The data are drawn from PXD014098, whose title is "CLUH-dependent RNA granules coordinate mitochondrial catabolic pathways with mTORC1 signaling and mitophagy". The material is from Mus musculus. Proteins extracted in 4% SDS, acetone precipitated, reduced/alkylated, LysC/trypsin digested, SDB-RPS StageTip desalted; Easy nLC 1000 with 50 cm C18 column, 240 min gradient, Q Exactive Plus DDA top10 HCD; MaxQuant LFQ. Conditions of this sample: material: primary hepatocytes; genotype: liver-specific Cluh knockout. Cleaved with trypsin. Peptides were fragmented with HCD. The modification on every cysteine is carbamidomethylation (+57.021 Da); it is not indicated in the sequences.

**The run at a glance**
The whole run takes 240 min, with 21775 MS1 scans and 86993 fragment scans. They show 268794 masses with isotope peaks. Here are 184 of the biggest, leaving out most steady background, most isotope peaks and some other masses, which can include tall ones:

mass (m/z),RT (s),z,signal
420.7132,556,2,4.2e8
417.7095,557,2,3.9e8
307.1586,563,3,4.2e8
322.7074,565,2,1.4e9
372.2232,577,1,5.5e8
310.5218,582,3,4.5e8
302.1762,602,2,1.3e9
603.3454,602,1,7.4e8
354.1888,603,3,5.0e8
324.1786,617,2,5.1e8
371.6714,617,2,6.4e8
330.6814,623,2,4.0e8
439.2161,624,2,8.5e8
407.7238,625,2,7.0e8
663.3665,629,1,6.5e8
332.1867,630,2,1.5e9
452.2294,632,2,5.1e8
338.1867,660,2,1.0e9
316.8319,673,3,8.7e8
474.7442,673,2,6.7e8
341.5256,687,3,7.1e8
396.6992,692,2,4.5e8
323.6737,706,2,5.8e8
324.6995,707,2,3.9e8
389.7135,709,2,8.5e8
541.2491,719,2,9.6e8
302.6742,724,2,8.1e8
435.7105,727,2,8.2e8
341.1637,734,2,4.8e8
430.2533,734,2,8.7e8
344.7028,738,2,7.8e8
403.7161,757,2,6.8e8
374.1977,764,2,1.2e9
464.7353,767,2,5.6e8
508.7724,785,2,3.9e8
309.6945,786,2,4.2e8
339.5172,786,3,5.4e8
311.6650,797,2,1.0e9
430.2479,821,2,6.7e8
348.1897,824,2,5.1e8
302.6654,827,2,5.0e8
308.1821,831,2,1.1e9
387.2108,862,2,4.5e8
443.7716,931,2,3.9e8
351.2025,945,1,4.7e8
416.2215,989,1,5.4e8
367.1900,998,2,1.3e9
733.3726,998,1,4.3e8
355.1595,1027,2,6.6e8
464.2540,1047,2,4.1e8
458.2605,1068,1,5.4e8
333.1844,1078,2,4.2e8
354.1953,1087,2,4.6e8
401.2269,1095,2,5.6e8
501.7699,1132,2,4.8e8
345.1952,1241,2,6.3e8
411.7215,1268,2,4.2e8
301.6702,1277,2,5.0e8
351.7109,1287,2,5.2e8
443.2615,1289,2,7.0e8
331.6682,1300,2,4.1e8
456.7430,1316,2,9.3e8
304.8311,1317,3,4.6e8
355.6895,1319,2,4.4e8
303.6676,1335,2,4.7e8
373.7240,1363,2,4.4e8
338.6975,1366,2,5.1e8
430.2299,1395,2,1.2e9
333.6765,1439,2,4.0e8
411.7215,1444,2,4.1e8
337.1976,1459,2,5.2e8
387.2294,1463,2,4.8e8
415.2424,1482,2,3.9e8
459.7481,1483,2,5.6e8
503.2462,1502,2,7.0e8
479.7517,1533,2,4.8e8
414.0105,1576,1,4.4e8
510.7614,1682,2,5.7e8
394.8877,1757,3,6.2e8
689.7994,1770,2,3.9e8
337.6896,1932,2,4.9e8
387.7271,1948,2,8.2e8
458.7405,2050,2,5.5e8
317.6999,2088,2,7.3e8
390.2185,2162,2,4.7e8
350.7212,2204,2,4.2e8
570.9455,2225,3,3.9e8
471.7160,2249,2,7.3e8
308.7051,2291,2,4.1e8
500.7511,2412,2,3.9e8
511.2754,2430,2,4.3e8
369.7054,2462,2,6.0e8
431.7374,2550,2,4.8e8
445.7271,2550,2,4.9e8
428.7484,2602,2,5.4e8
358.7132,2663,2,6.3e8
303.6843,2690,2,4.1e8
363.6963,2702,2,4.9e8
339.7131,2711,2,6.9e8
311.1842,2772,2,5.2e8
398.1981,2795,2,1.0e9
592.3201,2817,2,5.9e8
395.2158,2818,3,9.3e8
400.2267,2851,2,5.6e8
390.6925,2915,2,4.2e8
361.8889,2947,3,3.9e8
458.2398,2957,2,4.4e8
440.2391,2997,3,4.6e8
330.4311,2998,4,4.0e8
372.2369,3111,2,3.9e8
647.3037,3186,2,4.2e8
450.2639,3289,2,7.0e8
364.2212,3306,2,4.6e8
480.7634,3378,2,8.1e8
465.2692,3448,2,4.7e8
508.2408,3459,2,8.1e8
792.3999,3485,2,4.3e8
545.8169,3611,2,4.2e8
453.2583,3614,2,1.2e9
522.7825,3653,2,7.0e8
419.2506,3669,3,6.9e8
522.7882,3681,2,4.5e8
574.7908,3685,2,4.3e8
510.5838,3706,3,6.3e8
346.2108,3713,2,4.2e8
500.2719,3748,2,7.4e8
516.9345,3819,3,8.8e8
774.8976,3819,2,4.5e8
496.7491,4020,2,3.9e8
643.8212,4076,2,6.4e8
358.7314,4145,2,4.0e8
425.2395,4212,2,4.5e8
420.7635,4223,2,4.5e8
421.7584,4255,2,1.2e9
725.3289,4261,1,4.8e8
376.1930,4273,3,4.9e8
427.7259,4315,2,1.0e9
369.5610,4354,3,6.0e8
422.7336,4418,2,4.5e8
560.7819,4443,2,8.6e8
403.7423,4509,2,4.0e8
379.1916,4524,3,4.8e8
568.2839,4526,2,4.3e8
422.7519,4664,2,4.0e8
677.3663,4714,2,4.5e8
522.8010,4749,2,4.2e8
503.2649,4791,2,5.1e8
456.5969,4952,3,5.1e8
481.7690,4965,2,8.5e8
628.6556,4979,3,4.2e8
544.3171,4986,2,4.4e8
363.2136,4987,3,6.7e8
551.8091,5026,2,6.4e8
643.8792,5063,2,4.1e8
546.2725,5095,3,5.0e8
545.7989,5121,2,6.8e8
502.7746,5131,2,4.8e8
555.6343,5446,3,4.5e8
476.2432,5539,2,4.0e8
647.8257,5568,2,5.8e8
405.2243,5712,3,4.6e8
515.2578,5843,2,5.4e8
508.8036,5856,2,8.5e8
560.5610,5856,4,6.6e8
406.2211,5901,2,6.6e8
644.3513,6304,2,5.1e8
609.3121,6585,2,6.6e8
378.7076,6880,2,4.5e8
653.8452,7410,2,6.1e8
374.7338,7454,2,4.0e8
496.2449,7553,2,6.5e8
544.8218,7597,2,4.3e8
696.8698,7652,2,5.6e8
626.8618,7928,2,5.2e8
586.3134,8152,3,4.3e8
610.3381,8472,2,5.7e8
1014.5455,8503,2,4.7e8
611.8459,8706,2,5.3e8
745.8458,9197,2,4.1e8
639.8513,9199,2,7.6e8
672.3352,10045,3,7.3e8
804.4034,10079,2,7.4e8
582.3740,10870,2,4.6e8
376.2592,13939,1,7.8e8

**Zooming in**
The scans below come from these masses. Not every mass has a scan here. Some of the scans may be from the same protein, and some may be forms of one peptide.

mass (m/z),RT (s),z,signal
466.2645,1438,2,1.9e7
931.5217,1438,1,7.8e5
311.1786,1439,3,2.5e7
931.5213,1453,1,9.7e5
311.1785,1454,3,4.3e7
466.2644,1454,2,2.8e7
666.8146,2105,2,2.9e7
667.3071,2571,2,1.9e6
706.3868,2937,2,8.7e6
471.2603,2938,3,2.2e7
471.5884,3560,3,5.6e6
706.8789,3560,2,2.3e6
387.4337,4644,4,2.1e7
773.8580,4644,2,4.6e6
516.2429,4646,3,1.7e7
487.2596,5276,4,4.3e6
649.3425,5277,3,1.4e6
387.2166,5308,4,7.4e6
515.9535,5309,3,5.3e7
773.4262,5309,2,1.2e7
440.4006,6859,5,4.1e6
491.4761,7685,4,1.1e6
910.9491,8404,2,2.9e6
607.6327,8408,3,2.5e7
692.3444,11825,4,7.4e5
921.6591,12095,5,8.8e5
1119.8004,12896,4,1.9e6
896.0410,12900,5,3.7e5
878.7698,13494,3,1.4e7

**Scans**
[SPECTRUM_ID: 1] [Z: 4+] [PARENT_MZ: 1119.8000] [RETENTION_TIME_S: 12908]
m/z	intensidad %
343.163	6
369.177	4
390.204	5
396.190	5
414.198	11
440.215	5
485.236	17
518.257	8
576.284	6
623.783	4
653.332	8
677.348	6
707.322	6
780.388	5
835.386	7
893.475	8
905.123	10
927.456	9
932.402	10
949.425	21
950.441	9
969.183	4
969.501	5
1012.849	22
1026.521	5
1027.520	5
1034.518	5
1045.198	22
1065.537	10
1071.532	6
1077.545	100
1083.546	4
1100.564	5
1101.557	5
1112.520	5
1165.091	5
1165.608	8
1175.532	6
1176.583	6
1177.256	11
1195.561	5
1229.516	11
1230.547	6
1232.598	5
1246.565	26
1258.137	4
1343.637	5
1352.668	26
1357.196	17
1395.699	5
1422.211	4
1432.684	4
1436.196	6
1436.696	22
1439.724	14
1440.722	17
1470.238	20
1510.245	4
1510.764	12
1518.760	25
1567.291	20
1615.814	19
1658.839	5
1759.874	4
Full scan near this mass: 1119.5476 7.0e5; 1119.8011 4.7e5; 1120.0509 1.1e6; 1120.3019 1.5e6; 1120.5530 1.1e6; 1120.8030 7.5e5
Putative peptide: FIEWMQNPEAPPPPEPTWEEQQTSVLHLVGDNFRDTLK, probability 90%
Source protein: Protein disulfide-isomerase A5 (Pdia5, Q921X9)
Assignments: 390.204: b3 | 576.284: b4 | 707.322: b5 | 835.386: b6 | 893.475: y7 | 905.123: y23³⁺ | 932.402: b7-NH3 | 949.425: b7 | 1012.849: y26³⁺ | 1045.198: y27³⁺ | 1065.537: y9 | 1077.545: y28³⁺ | 1100.564: y19²⁺ | 1165.091: y20²⁺ | 1175.532: b9 | 1176.583: y31³⁺ | 1229.516: b10-NH3 | 1246.565: b10 | 1258.137: y21²⁺ | 1357.196: y23²⁺ | 1470.238: y25²⁺ | 1510.245: y26-NH3²⁺ | 1518.760: y26²⁺ | 1567.291: y27²⁺ | 1615.814: y28²⁺

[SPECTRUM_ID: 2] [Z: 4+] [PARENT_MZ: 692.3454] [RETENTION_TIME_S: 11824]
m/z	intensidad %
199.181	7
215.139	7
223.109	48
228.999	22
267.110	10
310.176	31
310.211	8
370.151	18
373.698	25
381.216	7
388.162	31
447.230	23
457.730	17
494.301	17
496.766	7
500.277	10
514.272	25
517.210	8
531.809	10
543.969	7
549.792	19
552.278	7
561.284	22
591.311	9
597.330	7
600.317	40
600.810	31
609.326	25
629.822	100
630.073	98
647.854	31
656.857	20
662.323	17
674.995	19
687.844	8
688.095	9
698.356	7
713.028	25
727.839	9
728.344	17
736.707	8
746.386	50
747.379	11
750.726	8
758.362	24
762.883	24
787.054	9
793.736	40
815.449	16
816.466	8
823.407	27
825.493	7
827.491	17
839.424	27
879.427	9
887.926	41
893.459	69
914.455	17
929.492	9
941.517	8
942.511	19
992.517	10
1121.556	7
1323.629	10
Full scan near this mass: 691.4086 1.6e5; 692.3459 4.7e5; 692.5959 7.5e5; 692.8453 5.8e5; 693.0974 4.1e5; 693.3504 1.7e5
Putative peptide: SYHEIGRAIATLMSDEVFHDIAYK, probability 99%
Source protein: Electrogenic sodium bicarbonate cotransporter 1 (Slc4a4, O88343)
Assignments: 215.139: int. TL | 223.109: a2 | 267.110: int. HE | 310.176: y2 | 370.151: b3-H2O | 373.698: y6²⁺ | 381.216: y3 | 388.162: b3 | 447.230: y7²⁺ | 457.730: b8²⁺ | 494.301: y4 | 496.766: y8²⁺ | 514.272: b9²⁺ | 517.210: b4 | 549.792: b10²⁺ | 552.278: y9-H2O²⁺ | 561.284: y9²⁺ | 591.311: y5-H2O | 600.317: b11²⁺ | 609.326: y5 | 629.822: y22⁴⁺ | 630.073: y22⁴⁺ 13C | 647.854: b12-H2O²⁺ | 656.857: b12²⁺ | 662.323: y11²⁺ | 687.844: precursor-H2O⁴⁺ | 688.095: precursor-NH3⁴⁺ | 713.028: y19³⁺ | 727.839: y12²⁺ | 746.386: y6 | 750.726: y20³⁺ | 758.362: b20³⁺ | 793.736: y21³⁺ | 823.407: b15²⁺ | 839.424: y22³⁺ | 879.427: b16-NH3²⁺ | 887.926: b16²⁺ | 893.459: y7 | 914.455: b8 | 992.517: y8 | 1121.556: y9 | 1323.629: y11

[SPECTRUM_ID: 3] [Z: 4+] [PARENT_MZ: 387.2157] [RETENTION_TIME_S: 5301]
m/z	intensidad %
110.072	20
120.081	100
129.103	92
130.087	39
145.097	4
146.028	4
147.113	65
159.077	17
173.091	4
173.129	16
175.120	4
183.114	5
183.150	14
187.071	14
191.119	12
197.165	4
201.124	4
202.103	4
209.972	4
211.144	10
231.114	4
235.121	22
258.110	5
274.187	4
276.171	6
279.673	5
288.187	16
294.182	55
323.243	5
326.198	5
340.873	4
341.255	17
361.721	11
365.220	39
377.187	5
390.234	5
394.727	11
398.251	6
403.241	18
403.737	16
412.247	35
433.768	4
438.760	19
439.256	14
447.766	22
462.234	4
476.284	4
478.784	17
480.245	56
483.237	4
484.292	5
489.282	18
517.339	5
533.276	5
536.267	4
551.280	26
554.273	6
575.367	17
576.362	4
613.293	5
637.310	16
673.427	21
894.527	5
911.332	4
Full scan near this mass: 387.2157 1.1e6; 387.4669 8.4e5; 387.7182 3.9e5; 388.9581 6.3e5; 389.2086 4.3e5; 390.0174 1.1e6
Putative peptide: KVIPHFTATADAFK, probability 99%
Source protein: Protein disulfide-isomerase A5 (Pdia5, Q921X9)
Assignments: 110.072: imm(H) | 120.081: imm(F) | 129.103: y1-H2O | 130.087: y1-NH3 | 145.097: int. TA-CO | 147.113: y1 | 159.077: int. AD-CO | 173.091: int. TA | 183.114: y3²⁺ | 187.071: int. AD | 211.144: b2-NH3 | 235.121: int. PH | 258.110: int. ADA | 276.171: y2-H2O | 279.673: b5-NH3²⁺ | 288.187: b5²⁺ | 294.182: y2 | 323.243: b3-H2O | 341.255: b3 | 361.721: b6²⁺ | 365.220: y3 | 403.241: b7-H2O²⁺ | 403.737: b7-NH3²⁺ | 412.247: b7²⁺ | 438.760: b8-H2O²⁺ | 439.256: b8-NH3²⁺ | 447.766: b8²⁺ | 462.234: y4-H2O | 480.245: y4 | 483.237: int. PHFT | 489.282: b9-H2O²⁺ | 533.276: y5-H2O | 551.280: y5 | 554.273: int. PHFTA | 575.367: b5 | 894.527: b8

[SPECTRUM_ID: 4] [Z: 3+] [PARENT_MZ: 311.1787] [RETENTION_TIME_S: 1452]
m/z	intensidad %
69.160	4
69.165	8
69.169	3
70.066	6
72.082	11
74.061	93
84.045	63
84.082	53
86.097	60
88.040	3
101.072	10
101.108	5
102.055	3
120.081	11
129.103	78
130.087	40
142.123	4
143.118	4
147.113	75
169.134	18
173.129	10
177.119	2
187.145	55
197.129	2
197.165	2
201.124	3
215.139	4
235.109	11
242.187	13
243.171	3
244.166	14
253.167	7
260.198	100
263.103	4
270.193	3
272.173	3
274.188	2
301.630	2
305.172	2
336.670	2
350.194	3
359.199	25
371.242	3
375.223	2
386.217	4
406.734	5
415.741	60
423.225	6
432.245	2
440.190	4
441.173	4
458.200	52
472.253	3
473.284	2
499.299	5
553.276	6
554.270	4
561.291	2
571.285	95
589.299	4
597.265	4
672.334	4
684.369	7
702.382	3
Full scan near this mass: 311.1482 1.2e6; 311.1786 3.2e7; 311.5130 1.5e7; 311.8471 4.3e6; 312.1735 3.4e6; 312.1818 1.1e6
Putative peptide: TLREGDLK, probability 99%
Source protein: Protein disulfide-isomerase A5 (Pdia5, Q921X9)
Assignments: 74.061: y1²⁺ | 84.045: imm(E-H2O) | 84.082: imm(K-NH3) | 86.097: imm(L/I) | 88.040: imm(D) | 101.108: imm(K) | 102.055: imm(E) | 129.103: y1-H2O | 130.087: y1-NH3 | 147.113: y1 | 177.119: b3-H2O²⁺ | 187.145: a2 | 197.129: b2-H2O | 215.139: b2 | 242.187: y2-H2O | 243.171: y2-NH3 | 260.198: y2 | 270.193: int. LR | 305.172: precursor-H2O³⁺ | 336.670: b6²⁺ | 350.194: y6-H2O²⁺ | 359.199: y6²⁺ | 371.242: b3 | 375.223: y3 | 406.734: y7-H2O²⁺ | 415.741: y7²⁺ | 432.245: y4 | 458.200: int. REGD | 561.291: y5 | 672.334: b6

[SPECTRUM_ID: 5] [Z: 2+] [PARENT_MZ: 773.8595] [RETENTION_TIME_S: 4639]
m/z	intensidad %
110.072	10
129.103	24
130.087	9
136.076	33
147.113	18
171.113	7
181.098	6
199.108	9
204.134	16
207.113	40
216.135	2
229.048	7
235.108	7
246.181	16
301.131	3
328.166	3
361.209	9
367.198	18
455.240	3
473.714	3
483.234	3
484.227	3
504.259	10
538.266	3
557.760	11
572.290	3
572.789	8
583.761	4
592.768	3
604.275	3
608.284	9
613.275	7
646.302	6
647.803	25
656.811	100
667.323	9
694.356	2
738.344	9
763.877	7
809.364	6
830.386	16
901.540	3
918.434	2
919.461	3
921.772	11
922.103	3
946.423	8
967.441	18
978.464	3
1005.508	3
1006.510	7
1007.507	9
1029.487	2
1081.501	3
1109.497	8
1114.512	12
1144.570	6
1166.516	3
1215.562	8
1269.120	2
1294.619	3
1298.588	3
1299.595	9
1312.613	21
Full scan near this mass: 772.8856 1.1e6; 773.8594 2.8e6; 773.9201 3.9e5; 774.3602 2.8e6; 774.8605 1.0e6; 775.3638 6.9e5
Putative peptide: AYPTFHYYHYGK, probability 99%
Source protein: Protein disulfide-isomerase A5 (Pdia5, Q921X9)
Assignments: 110.072: imm(H) | 129.103: y1-H2O | 130.087: y1-NH3 | 136.076: imm(Y) | 147.113: y1 | 171.113: int. PT-CO | 181.098: int. PT-H2O | 199.108: int. PT | 204.134: y2 | 207.113: a2 | 235.108: b2 | 301.131: int. HY | 367.198: y3 | 483.234: int. PTFH | 484.227: y7²⁺ | 504.259: y4 | 557.760: y8²⁺ | 608.284: y9²⁺ | 646.302: int. PTFHY | 647.803: y10-H2O²⁺ | 656.811: y10²⁺ | 667.323: y5 | 738.344: y11²⁺ | 809.364: int. PTFHYY | 830.386: y6 | 967.441: y7 | 1114.512: y8 | 1215.562: y9 | 1312.613: y10

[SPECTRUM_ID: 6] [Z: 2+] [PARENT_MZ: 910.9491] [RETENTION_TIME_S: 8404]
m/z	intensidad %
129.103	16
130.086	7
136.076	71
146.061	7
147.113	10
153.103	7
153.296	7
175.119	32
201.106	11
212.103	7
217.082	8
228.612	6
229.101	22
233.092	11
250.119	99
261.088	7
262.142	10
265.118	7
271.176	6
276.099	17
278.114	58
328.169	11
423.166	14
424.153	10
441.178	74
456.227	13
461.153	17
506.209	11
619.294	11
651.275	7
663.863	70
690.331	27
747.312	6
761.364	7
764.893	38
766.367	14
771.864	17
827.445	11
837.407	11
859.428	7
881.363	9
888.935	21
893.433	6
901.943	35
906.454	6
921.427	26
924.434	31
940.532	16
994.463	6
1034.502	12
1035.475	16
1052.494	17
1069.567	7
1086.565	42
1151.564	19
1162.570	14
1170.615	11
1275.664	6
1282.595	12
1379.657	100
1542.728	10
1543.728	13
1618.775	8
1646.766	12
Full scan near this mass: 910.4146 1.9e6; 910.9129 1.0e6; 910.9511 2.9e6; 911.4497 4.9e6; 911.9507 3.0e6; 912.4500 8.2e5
Putative peptide: YESDRTELGFTSFIR, probability 99%
Source protein: Protein disulfide-isomerase A5 (Pdia5, Q921X9)
Assignments: 136.076: imm(Y) | 175.119: y1 | 265.118: a2 | 271.176: y2-NH3 | 651.275: b5 | 663.863: y11²⁺ | 764.893: y13²⁺ | 827.445: y7 | 881.363: b7 | 901.943: precursor-H2O²⁺ | 940.532: y8 | 994.463: b8 | 1069.567: y9 | 1170.615: y10 | 1618.775: a14 | 1646.766: b14

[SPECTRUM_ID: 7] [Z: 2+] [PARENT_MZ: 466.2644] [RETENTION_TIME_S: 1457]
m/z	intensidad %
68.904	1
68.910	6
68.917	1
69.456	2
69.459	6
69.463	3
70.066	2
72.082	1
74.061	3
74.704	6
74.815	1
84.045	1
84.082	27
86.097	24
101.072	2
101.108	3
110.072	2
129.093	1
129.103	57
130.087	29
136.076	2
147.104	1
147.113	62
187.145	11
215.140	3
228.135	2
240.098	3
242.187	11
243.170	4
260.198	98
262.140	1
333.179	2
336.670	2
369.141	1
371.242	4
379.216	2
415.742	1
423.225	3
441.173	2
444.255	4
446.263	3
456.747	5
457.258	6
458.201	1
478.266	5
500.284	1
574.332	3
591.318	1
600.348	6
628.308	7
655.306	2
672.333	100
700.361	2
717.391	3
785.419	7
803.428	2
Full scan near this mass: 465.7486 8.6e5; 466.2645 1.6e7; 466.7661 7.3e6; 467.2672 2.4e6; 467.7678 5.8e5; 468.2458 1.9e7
Same neutral mass as scan 4, in a different charge state and at about the same time. Recurring here: scan 4's b2, b3, b6, b6²⁺, y1, y2 and y7²⁺.
Putative peptide: TLREGDLK, probability 95%
Source protein: Protein disulfide-isomerase A5 (Pdia5, Q921X9)
Assignments: 74.061: a1 | 84.045: imm(E-H2O) | 84.082: imm(K-NH3) | 86.097: imm(L/I) | 101.108: imm(K) | 129.103: y1-H2O | 130.087: y1-NH3 | 147.113: y1 | 187.145: a2 | 215.140: b2 | 242.187: y2-H2O | 243.170: y2-NH3 | 260.198: y2 | 336.670: b6²⁺ | 371.242: b3 | 415.742: y7²⁺ | 457.258: precursor-H2O²⁺ | 458.201: int. REGD | 500.284: b4 | 655.306: b6-NH3 | 672.333: b6 | 700.361: y6-NH3 | 717.391: y6 | 785.419: b7

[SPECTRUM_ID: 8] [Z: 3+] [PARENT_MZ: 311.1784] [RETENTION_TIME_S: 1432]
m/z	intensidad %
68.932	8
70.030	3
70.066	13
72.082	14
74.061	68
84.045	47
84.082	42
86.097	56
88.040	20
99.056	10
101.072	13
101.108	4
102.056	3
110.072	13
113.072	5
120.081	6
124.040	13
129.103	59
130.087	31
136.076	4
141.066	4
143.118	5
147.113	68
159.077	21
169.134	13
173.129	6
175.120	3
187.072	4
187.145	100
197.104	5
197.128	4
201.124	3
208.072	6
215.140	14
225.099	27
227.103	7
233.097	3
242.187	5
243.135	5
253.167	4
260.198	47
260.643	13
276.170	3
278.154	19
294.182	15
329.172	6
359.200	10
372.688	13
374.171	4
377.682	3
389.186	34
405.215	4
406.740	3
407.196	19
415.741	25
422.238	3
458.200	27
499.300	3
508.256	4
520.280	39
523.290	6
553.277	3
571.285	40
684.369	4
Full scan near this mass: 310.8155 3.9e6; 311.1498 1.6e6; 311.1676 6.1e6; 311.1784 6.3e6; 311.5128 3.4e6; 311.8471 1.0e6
The same neutral mass as scan 7, in a different charge state and at about the same time. The peaks in common include that scan's b2, y1, y2 and y7²⁺.
Putative peptide: TLREGDLK, probability 90%
Source protein: Protein disulfide-isomerase A5 (Pdia5, Q921X9)
Assignments: 74.061: y1²⁺ | 84.045: imm(E-H2O) | 84.082: imm(K-NH3) | 86.097: imm(L/I) | 88.040: imm(D) | 101.108: imm(K) | 102.056: imm(E) | 129.103: y1-H2O | 130.087: y1-NH3 | 147.113: y1 | 187.145: a2 | 197.128: b2-H2O | 215.140: b2 | 242.187: y2-H2O | 260.198: y2 | 359.200: y6²⁺ | 406.740: y7-H2O²⁺ | 415.741: y7²⁺ | 458.200: int. REGD

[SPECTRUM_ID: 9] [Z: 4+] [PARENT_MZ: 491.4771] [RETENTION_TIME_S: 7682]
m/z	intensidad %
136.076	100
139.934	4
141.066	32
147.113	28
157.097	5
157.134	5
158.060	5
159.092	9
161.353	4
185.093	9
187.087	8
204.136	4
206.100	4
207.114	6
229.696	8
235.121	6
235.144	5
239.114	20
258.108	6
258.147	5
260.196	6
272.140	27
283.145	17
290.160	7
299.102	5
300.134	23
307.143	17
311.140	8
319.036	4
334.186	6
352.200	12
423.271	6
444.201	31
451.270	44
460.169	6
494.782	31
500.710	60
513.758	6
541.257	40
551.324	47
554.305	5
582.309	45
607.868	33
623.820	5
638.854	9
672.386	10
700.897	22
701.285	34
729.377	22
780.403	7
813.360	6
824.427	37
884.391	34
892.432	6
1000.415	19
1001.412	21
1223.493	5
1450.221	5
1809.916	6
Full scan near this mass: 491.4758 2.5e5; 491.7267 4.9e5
Putative peptide: HTLVMFYAPW[Oxidation]CPHCK, probability 85% / HTLVMFYAP[Oxidation]WCPHCK, probability 10%
The doubt is over which residue is modified.
Source protein: Protein disulfide-isomerase A5 (Pdia5, Q921X9)
Assignments, assuming the first: 136.076: imm(Y) | 147.113: y1 | 159.092: imm(W) | 235.121: int. PH | 239.114: b2 | 272.140: int. PW[Oxidation]-CO | 283.145: int. FY-CO | 300.134: int. PW[Oxidation] | 307.143: y2 | 311.140: int. FY | 334.186: b3-H2O | 352.200: b3 | 423.271: a4 | 444.201: y3 | 451.270: b4 | 460.169: int. PW[Oxidation]C | 500.710: y7²⁺ | 541.257: y4 | 582.309: b5 | 701.285: y5 | 729.377: b6 | 892.432: b7 | 1000.415: y7 | 1001.412: y7 13C

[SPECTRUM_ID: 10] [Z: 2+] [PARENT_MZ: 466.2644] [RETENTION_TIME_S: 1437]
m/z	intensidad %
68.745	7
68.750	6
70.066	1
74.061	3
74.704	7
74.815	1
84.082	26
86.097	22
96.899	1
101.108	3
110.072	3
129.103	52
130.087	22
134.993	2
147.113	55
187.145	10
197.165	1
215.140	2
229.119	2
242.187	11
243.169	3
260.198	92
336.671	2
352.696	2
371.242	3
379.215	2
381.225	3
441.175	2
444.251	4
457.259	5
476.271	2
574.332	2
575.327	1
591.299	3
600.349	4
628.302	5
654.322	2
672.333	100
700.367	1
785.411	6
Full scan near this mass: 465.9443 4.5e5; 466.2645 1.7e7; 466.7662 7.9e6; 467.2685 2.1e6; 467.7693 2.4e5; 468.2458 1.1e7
The same precursor as scan 7 and at about the same time. The peaks in common include scan 7's b2, b3, b6, b6²⁺, b7, y1 and y2.
Putative peptide: TLREGDLK, probability 95%
Source protein: Protein disulfide-isomerase A5 (Pdia5, Q921X9)
Assignments: 74.061: a1 | 84.082: imm(K-NH3) | 86.097: imm(L/I) | 101.108: imm(K) | 129.103: y1-H2O | 130.087: y1-NH3 | 147.113: y1 | 187.145: a2 | 215.140: b2 | 229.119: int. DL | 242.187: y2-H2O | 243.169: y2-NH3 | 260.198: y2 | 336.671: b6²⁺ | 371.242: b3 | 457.259: precursor-H2O²⁺ | 654.322: b6-H2O | 672.333: b6 | 700.367: y6-NH3 | 785.411: b7

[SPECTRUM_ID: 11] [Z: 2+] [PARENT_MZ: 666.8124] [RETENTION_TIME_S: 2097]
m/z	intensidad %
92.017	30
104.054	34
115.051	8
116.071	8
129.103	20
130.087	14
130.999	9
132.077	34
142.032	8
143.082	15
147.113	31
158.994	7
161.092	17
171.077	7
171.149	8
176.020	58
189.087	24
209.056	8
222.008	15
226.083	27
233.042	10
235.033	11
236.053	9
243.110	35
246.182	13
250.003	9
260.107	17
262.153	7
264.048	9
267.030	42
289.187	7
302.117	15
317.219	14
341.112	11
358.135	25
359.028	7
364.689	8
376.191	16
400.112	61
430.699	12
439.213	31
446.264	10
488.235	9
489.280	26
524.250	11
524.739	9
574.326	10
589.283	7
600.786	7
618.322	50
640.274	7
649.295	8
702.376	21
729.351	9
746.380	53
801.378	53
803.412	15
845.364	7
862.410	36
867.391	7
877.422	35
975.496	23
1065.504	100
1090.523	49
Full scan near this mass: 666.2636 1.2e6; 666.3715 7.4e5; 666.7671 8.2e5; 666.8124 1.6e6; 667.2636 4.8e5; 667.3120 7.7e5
Putative peptide: NQDLCQQEAVK, probability 99%
Source protein: Protein disulfide-isomerase A5 (Pdia5, Q921X9)
Assignments: 129.103: y1-H2O | 130.087: y1-NH3 | 147.113: y1 | 226.083: b2-NH3 | 243.110: b2 | 246.182: y2 | 317.219: y3 | 341.112: b3-NH3 | 358.135: b3 | 446.264: y4 | 574.326: y5 | 600.786: y10-H2O²⁺ | 702.376: y6 | 862.410: y7 | 975.496: y8 | 1090.523: y9

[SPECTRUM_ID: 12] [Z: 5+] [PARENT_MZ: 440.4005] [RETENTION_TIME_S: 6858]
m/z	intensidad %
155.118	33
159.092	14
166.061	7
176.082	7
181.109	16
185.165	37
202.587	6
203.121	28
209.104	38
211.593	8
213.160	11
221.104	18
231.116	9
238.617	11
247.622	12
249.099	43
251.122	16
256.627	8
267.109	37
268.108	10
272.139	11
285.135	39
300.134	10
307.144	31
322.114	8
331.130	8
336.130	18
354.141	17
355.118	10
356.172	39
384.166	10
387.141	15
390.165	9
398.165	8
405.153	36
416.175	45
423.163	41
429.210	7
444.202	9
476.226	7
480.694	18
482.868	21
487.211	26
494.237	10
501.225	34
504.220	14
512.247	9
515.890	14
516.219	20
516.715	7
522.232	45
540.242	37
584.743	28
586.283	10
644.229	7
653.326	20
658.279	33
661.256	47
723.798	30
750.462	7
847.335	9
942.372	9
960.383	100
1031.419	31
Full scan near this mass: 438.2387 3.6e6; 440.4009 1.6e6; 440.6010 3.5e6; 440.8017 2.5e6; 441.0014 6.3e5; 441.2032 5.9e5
Putative peptide: EHSSVLVMFHAPW[Oxidation]CGHCK, probability 50% / EHSSVLVMFHAP[Oxidation]WCGHCK, probability 45%
The doubt is over which residue is modified.
Source protein: Protein disulfide-isomerase A5 (Pdia5, Q921X9)
Assignments, assuming the first: 159.092: imm(W) | 181.109: int. HA-CO | 185.165: int. VL-CO | 203.121: int. VM-CO | 209.104: int. HA | 213.160: int. VL | 231.116: int. VM | 249.099: b2-H2O | 267.109: b2 | 272.139: int. PW[Oxidation]-CO | 285.135: int. FH | 300.134: int. PW[Oxidation] | 307.144: y2 | 331.130: y5²⁺ | 336.130: b3-H2O | 354.141: b3 | 355.118: int. CGH | 356.172: int. FHA | 390.165: y9³⁺ | 416.175: int. MFH | 423.163: b4-H2O | 444.202: y3 | 480.694: y7²⁺ | 482.868: y11³⁺ | 487.211: int. MFHA | 501.225: y4 | 512.247: a5 | 515.890: y12³⁺ | 516.219: y12³⁺ 13C | 522.232: b5-H2O | 540.242: b5 | 584.743: y9²⁺ | 644.229: y5-NH3 | 653.326: b6 | 658.279: y10²⁺ | 661.256: y5 | 723.798: y11²⁺ | 960.383: y7 | 1031.419: y8

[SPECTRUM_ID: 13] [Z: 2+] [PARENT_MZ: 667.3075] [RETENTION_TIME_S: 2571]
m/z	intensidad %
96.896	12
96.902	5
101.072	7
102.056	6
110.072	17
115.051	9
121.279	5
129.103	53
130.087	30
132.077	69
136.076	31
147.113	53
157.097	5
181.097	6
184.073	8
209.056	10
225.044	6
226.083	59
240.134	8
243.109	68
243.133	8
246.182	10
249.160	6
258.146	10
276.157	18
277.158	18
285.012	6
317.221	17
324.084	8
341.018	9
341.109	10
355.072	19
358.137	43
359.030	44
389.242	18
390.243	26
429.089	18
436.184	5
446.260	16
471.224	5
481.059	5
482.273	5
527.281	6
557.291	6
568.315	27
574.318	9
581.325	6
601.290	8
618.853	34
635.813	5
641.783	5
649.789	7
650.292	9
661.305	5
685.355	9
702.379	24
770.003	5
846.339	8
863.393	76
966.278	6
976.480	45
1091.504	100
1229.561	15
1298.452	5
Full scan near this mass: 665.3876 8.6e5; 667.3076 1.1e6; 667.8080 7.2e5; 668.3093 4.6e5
Relative to scan 11, this peptide measures about 0.99 Da heavier. The peaks in common include scan 11's b2, b3, y1, y2, y3, y4 and y5. Moved by the same mass: that scan's y7 to 863.393, y8 to 976.480, y9 to 1091.504.
Putative peptide: NQDLCQ[Deamidated]QEAVK, probability 95%
Source protein: Protein disulfide-isomerase A5 (Pdia5, Q921X9)
Assignments: 101.072: imm(Q) | 102.056: imm(E) | 129.103: y1-H2O | 130.087: y1-NH3 | 147.113: y1 | 226.083: b2-NH3 | 243.109: b2 | 246.182: y2 | 317.221: y3 | 341.109: b3-NH3 | 358.137: b3 | 446.260: y4 | 471.224: b4 | 557.291: y5-NH3 | 574.318: y5 | 601.290: y10-H2O²⁺ | 685.355: y6-H2O | 863.393: y7 | 976.480: y8 | 1091.504: y9

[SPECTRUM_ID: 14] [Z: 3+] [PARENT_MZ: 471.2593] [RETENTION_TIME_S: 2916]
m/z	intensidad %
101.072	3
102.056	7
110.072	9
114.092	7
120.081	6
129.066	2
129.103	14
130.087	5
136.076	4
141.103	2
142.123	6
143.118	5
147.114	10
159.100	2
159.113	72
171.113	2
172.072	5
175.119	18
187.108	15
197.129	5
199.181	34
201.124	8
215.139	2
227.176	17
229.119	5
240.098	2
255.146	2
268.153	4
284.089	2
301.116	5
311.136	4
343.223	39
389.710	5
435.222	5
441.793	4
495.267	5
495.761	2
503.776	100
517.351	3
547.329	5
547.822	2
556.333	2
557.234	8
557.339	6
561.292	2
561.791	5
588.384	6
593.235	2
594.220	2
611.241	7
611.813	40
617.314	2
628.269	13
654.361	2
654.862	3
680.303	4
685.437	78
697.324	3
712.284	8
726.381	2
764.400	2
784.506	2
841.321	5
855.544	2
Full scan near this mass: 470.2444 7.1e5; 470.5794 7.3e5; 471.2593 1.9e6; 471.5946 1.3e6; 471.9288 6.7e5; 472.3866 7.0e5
Putative peptide: NGEQQAVPALRTK, probability 99%
Source protein: Protein disulfide-isomerase A5 (Pdia5, Q921X9)
Assignments: 101.072: imm(Q) | 102.056: imm(E) | 129.103: y1-H2O | 130.087: y1-NH3 | 147.114: y1 | 172.072: b2 | 284.089: b3-NH3 | 301.116: b3 | 343.223: y6²⁺ | 517.351: y4 | 547.329: y10-H2O²⁺ | 547.822: y10-NH3²⁺ | 556.333: y10²⁺ | 557.234: b5 | 588.384: y5 | 611.241: b6-NH3 | 628.269: b6 | 685.437: y6 | 784.506: y7 | 855.544: y8

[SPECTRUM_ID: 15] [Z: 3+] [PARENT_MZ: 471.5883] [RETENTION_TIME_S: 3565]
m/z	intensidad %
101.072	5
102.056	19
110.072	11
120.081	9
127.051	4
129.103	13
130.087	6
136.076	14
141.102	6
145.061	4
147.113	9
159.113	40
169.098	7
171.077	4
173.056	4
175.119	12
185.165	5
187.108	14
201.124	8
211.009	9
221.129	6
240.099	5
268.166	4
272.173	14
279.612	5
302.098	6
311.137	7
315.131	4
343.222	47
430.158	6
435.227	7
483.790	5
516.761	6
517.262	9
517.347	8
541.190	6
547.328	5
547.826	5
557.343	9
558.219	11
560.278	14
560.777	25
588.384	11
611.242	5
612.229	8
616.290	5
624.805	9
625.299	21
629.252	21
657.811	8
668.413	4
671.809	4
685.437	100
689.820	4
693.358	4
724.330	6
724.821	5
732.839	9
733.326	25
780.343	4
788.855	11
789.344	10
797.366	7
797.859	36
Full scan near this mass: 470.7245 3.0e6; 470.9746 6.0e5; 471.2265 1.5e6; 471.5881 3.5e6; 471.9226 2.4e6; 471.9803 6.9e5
Compared with scan 14, this peptide measures about 0.99 Da heavier. Recurring here: scan 14's y1, y4, y5, y6 and y6²⁺. Moved by the same mass: scan 14's b2 to 173.056, b3 to 302.098, b5 to 558.219, b6 to 629.252.
Putative peptide: N[Deamidated]GEQQAVPALRTK, probability 98%
Source protein: Protein disulfide-isomerase A5 (Pdia5, Q921X9)
Assignments: 101.072: imm(Q) | 102.056: imm(E) | 129.103: y1-H2O | 130.087: y1-NH3 | 145.061: a2 | 147.113: y1 | 173.056: b2 | 268.166: int. AVP | 302.098: b3 | 315.131: int. GEQ | 343.222: y6²⁺ | 430.158: b4 | 483.790: y9-NH3²⁺ | 517.347: y4 | 541.190: b5-NH3 | 547.328: y10-H2O²⁺ | 547.826: y10-NH3²⁺ | 558.219: b5 | 588.384: y5 | 611.242: b6-H2O | 612.229: b6-NH3 | 629.252: b6 | 668.413: y6-NH3 | 685.437: y6

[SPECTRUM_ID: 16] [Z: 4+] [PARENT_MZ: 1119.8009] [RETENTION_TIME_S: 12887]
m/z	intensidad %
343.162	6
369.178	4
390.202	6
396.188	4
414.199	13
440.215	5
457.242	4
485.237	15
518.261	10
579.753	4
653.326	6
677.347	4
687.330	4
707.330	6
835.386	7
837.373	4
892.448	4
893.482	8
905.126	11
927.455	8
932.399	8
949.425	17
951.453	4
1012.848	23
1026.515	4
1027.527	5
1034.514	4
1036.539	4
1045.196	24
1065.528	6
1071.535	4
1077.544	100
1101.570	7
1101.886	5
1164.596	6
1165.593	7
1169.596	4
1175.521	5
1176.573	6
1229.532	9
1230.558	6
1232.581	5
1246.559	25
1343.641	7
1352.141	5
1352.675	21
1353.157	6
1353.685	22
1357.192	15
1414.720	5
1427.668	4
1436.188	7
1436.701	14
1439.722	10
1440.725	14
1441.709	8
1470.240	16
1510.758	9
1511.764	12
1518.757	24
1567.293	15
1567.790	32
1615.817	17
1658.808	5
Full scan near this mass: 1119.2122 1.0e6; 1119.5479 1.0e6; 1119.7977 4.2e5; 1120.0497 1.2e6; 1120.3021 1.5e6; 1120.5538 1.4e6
Same precursor as scan 1 and at about the same time. Shared peaks include that scan's y25²⁺, y26²⁺, y26³⁺, y27²⁺, y27³⁺, y28²⁺, y28³⁺ and y31³⁺.
Putative peptide: FIEWMQNPEAPPPPEPTWEEQQTSVLHLVGDNFRDTLK, probability 90%
Source protein: Protein disulfide-isomerase A5 (Pdia5, Q921X9)
Assignments: 390.202: b3 | 518.261: int. PPPPE | 707.330: b5 | 835.386: b6 | 893.482: y7 | 905.126: y23³⁺ | 932.399: b7-NH3 | 949.425: b7 | 1012.848: y26³⁺ | 1027.527: y18-NH3²⁺ | 1045.196: y27³⁺ | 1065.528: y9 | 1077.544: y28³⁺ | 1164.596: y10 | 1165.593: y10 13C | 1175.521: b9 | 1176.573: y31³⁺ | 1229.532: b10-NH3 | 1246.559: b10 | 1357.192: y23²⁺ | 1414.720: y12 | 1470.240: y25²⁺ | 1518.757: y26²⁺ | 1567.293: y27²⁺ | 1567.790: y27²⁺ 13C | 1615.817: y28²⁺

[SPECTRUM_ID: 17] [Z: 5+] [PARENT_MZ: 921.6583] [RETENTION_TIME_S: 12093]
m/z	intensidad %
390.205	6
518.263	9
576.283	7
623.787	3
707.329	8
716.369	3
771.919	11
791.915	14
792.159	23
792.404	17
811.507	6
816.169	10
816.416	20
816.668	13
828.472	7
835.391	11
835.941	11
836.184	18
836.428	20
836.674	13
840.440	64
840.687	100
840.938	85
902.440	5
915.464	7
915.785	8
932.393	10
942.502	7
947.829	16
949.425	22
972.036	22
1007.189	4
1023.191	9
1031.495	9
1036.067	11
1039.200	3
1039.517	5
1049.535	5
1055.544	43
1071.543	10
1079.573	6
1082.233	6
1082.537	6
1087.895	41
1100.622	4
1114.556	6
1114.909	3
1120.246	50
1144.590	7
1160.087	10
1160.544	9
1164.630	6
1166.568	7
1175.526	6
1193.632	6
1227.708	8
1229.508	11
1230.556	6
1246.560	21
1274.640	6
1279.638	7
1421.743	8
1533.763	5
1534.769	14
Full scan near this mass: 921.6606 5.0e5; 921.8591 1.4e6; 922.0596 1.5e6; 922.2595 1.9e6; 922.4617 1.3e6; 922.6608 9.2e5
Compared with scan 16, the neutral mass is about 128.08 Da heavier. The peaks in common include scan 16's b3, b5, b6, b7, b9 and b10. Moved by the same mass, divided by the ion's charge: scan 16's y9 to 1193.632 (y10 here), y23³⁺ to 947.829 (y24³⁺ here), y26³⁺ to 1055.544 (y27³⁺ here), y27³⁺ to 1087.895 (y28³⁺ here), y28³⁺ to 1120.246 (y29³⁺ here).
Putative peptide: FIEWMQNPEAPPPPEPTWEEQQTSVLHLVGDNFRDTLKK, probability 90%
Source protein: Protein disulfide-isomerase A5 (Pdia5, Q921X9)
Assignments: 390.205: b3 | 518.263: int. PPPPE | 576.283: b4 | 707.329: b5 | 771.919: y13²⁺ | 828.472: y14²⁺ | 835.391: b6 | 915.464: y23³⁺ | 932.393: b7-NH3 | 947.829: y24³⁺ | 949.425: b7 | 972.036: y17²⁺ | 1023.191: y26³⁺ | 1036.067: y18²⁺ | 1055.544: y27³⁺ | 1087.895: y28³⁺ | 1120.246: y29³⁺ | 1164.630: y20²⁺ | 1175.526: b9 | 1193.632: y10 | 1246.560: b10

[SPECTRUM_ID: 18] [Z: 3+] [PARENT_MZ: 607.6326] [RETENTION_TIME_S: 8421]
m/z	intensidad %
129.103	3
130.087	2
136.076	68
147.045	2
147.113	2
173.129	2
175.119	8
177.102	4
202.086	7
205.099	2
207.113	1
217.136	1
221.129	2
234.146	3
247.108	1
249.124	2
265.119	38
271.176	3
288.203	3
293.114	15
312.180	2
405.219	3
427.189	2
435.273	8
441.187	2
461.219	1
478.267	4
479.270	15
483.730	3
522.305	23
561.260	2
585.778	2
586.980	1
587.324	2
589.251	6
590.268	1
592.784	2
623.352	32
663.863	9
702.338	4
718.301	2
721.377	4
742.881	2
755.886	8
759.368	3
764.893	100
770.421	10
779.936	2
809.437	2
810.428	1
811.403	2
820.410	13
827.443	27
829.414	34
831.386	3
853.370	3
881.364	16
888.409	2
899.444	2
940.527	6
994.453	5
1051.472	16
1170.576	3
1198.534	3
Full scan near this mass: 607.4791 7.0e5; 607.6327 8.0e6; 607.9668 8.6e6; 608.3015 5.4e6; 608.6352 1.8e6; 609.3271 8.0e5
Same neutral mass as scan 6, in a different charge state and at about the same time. Recurring here: scan 6's b7, b8, y1, y7, y8, y11²⁺ and y13²⁺.
Putative peptide: YESDRTELGFTSFIR, probability 99%
Source protein: Protein disulfide-isomerase A5 (Pdia5, Q921X9)
Assignments: 136.076: imm(Y) | 175.119: y1 | 177.102: int. GF-CO | 205.099: int. GF | 221.129: int. FT-CO | 249.124: int. FT | 265.119: a2 | 271.176: y2-NH3 | 288.203: y2 | 293.114: b2 | 312.180: y5²⁺ | 405.219: y7-H2O²⁺ | 435.273: y3 | 441.187: b7²⁺ | 522.305: y4 | 623.352: y5 | 663.863: y11²⁺ | 721.377: y12²⁺ | 755.886: y13-H2O²⁺ | 764.893: y13²⁺ | 770.421: y6 | 809.437: y7-H2O | 820.410: y14-H2O²⁺ | 827.443: y7 | 829.414: y14²⁺ | 853.370: a7 | 881.364: b7 | 940.527: y8 | 994.453: b8 | 1051.472: b9 | 1198.534: b10

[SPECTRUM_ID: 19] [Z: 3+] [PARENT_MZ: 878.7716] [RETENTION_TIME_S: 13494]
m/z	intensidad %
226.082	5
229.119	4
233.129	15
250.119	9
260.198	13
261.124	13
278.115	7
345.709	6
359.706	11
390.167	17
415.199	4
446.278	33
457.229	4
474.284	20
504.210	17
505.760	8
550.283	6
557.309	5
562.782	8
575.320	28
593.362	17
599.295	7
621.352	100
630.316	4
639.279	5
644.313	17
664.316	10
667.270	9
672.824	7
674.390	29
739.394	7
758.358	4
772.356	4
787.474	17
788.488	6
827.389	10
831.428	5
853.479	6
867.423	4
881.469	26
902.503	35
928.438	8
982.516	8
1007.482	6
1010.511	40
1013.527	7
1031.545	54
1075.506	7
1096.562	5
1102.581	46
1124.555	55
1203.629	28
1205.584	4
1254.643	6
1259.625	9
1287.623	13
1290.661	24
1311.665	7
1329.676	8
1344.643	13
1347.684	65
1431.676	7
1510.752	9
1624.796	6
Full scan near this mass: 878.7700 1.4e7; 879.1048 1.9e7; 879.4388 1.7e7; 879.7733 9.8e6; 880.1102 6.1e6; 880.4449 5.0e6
Putative peptide: GRFLFPYENYGSTAEDIVEWLK, probability 99%
Source protein: Protein disulfide-isomerase A5 (Pdia5, Q921X9)
Assignments: 229.119: int. DI | 233.129: int. PY-CO | 250.119: int. NY-CO | 260.198: y2 | 261.124: int. PY | 278.115: int. NY | 359.706: b6²⁺ | 390.167: int. PYE | 415.199: int. VEW | 446.278: y3 | 457.229: int. EDIV | 474.284: b4 | 504.210: int. PYEN | 505.760: b8²⁺ | 557.309: y4-H2O | 562.782: b9²⁺ | 575.320: y4 | 593.362: a5 | 621.352: b5 | 644.313: b10²⁺ | 664.316: b11-NH3²⁺ | 667.270: int. PYENY | 672.824: b11²⁺ | 674.390: y5 | 758.358: b13-NH3²⁺ | 787.474: y6 | 853.479: a7 | 881.469: b7 | 902.503: y7 | 982.516: a8 | 1007.482: y17²⁺ | 1010.511: b8 | 1013.527: y8-H2O | 1031.545: y8 | 1096.562: a9 | 1102.581: y9 | 1124.555: b9 | 1203.629: y10 | 1259.625: a10 | 1287.623: b10 | 1290.661: y11 | 1329.676: y12-H2O | 1344.643: b11 | 1347.684: y12 | 1431.676: b12 | 1510.752: y13 | 1624.796: y14

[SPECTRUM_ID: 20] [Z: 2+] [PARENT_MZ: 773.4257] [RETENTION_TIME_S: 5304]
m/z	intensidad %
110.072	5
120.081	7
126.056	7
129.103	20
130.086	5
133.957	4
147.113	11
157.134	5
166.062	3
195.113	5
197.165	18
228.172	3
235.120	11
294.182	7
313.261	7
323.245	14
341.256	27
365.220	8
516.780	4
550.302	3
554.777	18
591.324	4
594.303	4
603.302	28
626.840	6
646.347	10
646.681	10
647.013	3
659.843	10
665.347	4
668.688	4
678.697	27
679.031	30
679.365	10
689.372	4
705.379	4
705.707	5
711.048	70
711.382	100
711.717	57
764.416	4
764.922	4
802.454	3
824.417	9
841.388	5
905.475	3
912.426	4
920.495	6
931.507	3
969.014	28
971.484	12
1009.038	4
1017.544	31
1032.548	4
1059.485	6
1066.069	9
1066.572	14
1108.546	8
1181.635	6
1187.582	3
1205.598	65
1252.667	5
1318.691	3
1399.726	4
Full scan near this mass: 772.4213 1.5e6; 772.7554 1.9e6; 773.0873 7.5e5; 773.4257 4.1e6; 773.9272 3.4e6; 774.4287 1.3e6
Same neutral mass as scan 3, at another charge and at about the same time. The peaks in common include that scan's b3, y1, y2 and y3.
Putative peptide: KVIPHFTATADAFK, probability 99%
Source protein: Protein disulfide-isomerase A5 (Pdia5, Q921X9)
Assignments: 110.072: imm(H) | 120.081: imm(F) | 129.103: y1-H2O | 130.086: y1-NH3 | 147.113: y1 | 228.172: b2 | 294.182: y2 | 313.261: a3 | 323.245: b3-H2O | 341.256: b3 | 365.220: y3 | 554.777: y10²⁺ | 591.324: b11²⁺ | 594.303: y11-H2O²⁺ | 603.302: y11²⁺ | 626.840: b12²⁺ | 659.843: y12²⁺ | 764.416: precursor-H2O²⁺ | 764.922: precursor-NH3²⁺ | 824.417: y8 | 971.484: y9 | 1108.546: y10 | 1181.635: b11 | 1187.582: y11-H2O | 1205.598: y11 | 1252.667: b12 | 1318.691: y12 | 1399.726: b13

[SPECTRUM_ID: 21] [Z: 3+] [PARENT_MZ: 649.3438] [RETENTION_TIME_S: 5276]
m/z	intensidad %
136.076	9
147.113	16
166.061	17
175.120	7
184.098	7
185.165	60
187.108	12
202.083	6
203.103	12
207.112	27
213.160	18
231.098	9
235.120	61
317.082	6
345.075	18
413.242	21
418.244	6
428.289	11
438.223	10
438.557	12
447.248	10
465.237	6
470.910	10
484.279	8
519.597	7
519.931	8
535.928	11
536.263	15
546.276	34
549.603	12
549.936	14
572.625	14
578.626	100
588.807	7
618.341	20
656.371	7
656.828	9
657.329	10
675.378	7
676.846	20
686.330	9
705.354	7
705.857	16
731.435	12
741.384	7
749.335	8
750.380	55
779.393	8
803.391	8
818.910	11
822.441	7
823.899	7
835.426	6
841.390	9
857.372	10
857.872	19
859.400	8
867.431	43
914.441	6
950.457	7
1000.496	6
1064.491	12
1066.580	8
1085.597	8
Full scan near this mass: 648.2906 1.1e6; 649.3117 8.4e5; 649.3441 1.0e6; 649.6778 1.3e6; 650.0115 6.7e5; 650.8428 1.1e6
Putative peptide: VIPHFTATADAFKEDRK, probability 99%
Source protein: Protein disulfide-isomerase A5 (Pdia5, Q921X9)
Assignments: 147.113: y1 | 185.165: a2 | 213.160: b2 | 418.244: y3 | 447.248: y7²⁺ | 546.276: y14³⁺ | 578.626: y15³⁺ | 675.378: y5 | 676.846: y12²⁺ | 741.384: y13-H2O²⁺ | 750.380: y13²⁺ | 818.910: y14²⁺ | 822.441: y6 | 867.431: y15²⁺

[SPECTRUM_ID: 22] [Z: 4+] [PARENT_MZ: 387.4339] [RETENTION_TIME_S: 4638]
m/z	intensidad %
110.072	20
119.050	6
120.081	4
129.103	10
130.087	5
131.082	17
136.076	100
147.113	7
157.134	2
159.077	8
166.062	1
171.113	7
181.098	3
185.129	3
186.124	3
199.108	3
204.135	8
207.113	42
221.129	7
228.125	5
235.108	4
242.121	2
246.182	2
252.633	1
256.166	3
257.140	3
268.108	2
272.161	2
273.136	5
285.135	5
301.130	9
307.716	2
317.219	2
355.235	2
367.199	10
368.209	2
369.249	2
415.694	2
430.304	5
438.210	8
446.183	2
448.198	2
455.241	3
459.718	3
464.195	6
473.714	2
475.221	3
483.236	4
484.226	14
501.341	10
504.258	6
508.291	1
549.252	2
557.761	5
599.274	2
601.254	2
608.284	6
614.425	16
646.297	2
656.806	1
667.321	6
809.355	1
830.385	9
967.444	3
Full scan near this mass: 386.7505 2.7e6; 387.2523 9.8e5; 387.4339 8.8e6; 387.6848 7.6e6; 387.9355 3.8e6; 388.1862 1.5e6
Same neutral mass as scan 5, at another charge and at about the same time. Recurring here: scan 5's y4, y5, y6, y7, y7²⁺, y8²⁺, y9²⁺ and y10²⁺.
Putative peptide: AYPTFHYYHYGK, probability 99%
Source protein: Protein disulfide-isomerase A5 (Pdia5, Q921X9)
Assignments: 110.072: imm(H) | 120.081: imm(F) | 129.103: y1-H2O | 130.087: y1-NH3 | 136.076: imm(Y) | 147.113: y1 | 171.113: int. PT-CO | 181.098: int. PT-H2O | 186.124: y2-H2O | 199.108: int. PT | 204.135: y2 | 207.113: a2 | 235.108: b2 | 252.633: y4²⁺ | 257.140: int. FH-CO | 273.136: int. HY-CO | 285.135: int. FH | 301.130: int. HY | 367.199: y3 | 415.694: y6²⁺ | 438.210: y10³⁺ | 448.198: int. FHY | 464.195: int. HYY | 483.236: int. PTFH | 484.226: y7²⁺ | 504.258: y4 | 549.252: y8-NH3²⁺ | 557.761: y8²⁺ | 599.274: y9-H2O²⁺ | 601.254: int. HYYH | 608.284: y9²⁺ | 646.297: int. PTFHY | 656.806: y10²⁺ | 667.321: y5 | 830.385: y6 | 967.444: y7
Probable co-eluting peptide: SALALAVK (2+, m/z 386.75): 159.077: b2 | 246.182: y2 | 272.161: b3 | 317.219: y3 | 430.304: y4 | 501.341: y5 | 614.425: y6

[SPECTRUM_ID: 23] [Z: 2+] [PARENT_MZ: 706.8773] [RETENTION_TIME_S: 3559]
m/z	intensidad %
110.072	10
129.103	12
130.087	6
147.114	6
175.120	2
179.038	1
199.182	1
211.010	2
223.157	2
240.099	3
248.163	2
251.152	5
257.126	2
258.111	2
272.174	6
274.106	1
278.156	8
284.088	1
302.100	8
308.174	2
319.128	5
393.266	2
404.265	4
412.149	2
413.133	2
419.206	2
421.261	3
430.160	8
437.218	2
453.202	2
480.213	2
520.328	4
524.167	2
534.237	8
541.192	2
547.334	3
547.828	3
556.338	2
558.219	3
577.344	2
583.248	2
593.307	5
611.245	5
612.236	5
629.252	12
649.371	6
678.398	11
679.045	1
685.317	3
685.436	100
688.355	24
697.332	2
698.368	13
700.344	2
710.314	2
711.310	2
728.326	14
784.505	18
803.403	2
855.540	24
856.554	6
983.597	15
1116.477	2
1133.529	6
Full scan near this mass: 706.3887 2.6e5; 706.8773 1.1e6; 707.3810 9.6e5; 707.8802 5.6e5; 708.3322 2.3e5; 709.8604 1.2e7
Same neutral mass as scan 15, at another charge and at about the same time. The peaks in common include scan 15's b3, b4, b5, b6, y1 and y6.
Putative peptide: N[Deamidated]GEQQAVPALRTK, probability 99%
Source protein: Protein disulfide-isomerase A5 (Pdia5, Q921X9)
Assignments: 129.103: y1-H2O | 130.087: y1-NH3 | 147.114: y1 | 240.099: int. EQ-H2O | 248.163: y2 | 257.126: int. QQ | 258.111: int. EQ | 274.106: a3 | 284.088: b3-H2O | 302.100: b3 | 404.265: y3 | 412.149: b4-H2O | 413.133: b4-NH3 | 430.160: b4 | 541.192: b5-NH3 | 547.334: y10-H2O²⁺ | 547.828: y10-NH3²⁺ | 556.338: y10²⁺ | 558.219: b5 | 611.245: b6-H2O | 612.236: b6-NH3 | 629.252: b6 | 649.371: y12²⁺ | 685.436: y6 | 698.368: precursor-NH3²⁺ | 710.314: b7-H2O | 711.310: b7-NH3 | 728.326: b7 | 784.505: y7 | 855.540: y8 | 983.597: y9

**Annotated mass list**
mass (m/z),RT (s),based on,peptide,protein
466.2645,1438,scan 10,TLREGDLK,Pdia5
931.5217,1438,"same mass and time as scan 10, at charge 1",TLREGDLK,Pdia5
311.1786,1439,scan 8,TLREGDLK,Pdia5
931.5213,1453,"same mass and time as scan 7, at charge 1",TLREGDLK,Pdia5
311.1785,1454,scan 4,TLREGDLK,Pdia5
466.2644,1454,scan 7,TLREGDLK,Pdia5
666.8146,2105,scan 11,NQDLCQQEAVK,Pdia5
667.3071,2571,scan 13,NQDLCQ[Deamidated]QEAVK,Pdia5
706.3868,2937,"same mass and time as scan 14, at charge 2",NGEQQAVPALRTK,Pdia5
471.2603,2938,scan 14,NGEQQAVPALRTK,Pdia5
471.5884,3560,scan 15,N[Deamidated]GEQQAVPALRTK,Pdia5
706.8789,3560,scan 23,N[Deamidated]GEQQAVPALRTK,Pdia5
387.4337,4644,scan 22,AYPTFHYYHYGK,Pdia5
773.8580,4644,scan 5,AYPTFHYYHYGK,Pdia5
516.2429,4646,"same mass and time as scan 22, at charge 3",AYPTFHYYHYGK,Pdia5
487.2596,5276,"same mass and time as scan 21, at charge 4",VIPHFTATADAFKEDRK,Pdia5
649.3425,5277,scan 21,VIPHFTATADAFKEDRK,Pdia5
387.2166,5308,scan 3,KVIPHFTATADAFK,Pdia5
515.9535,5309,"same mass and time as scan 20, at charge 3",KVIPHFTATADAFK,Pdia5
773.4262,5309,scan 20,KVIPHFTATADAFK,Pdia5
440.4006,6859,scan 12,EHSSVLVMFHAPW[Oxidation]CGHCK (site uncertain),Pdia5
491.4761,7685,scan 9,HTLVMFYAPW[Oxidation]CPHCK (site uncertain),Pdia5
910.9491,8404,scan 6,YESDRTELGFTSFIR,Pdia5
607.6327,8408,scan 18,YESDRTELGFTSFIR,Pdia5
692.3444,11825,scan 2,SYHEIGRAIATLMSDEVFHDIAYK,Slc4a4
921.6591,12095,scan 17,FIEWMQNPEAPPPPEPTWEEQQTSVLHLVGDNFRDTLKK,Pdia5
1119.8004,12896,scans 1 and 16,FIEWMQNPEAPPPPEPTWEEQQTSVLHLVGDNFRDTLK,Pdia5
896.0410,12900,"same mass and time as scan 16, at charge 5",FIEWMQNPEAPPPPEPTWEEQQTSVLHLVGDNFRDTLK,Pdia5
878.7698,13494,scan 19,GRFLFPYENYGSTAEDIVEWLK,Pdia5

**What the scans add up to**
- Scans 1, 3, 4, 5, 6, 7, 8, 9, 10, 11, 12, 13, 14, 15, 16, 17, 18, 19, 20, 21, 22 and 23: 12 peptides of Protein disulfide-isomerase A5 (Pdia5, Q921X9). These scans cover residues 234-255, 290-307, 358-370, 373-411, 414-446, 459-481 and 486-508 of its 517 residues.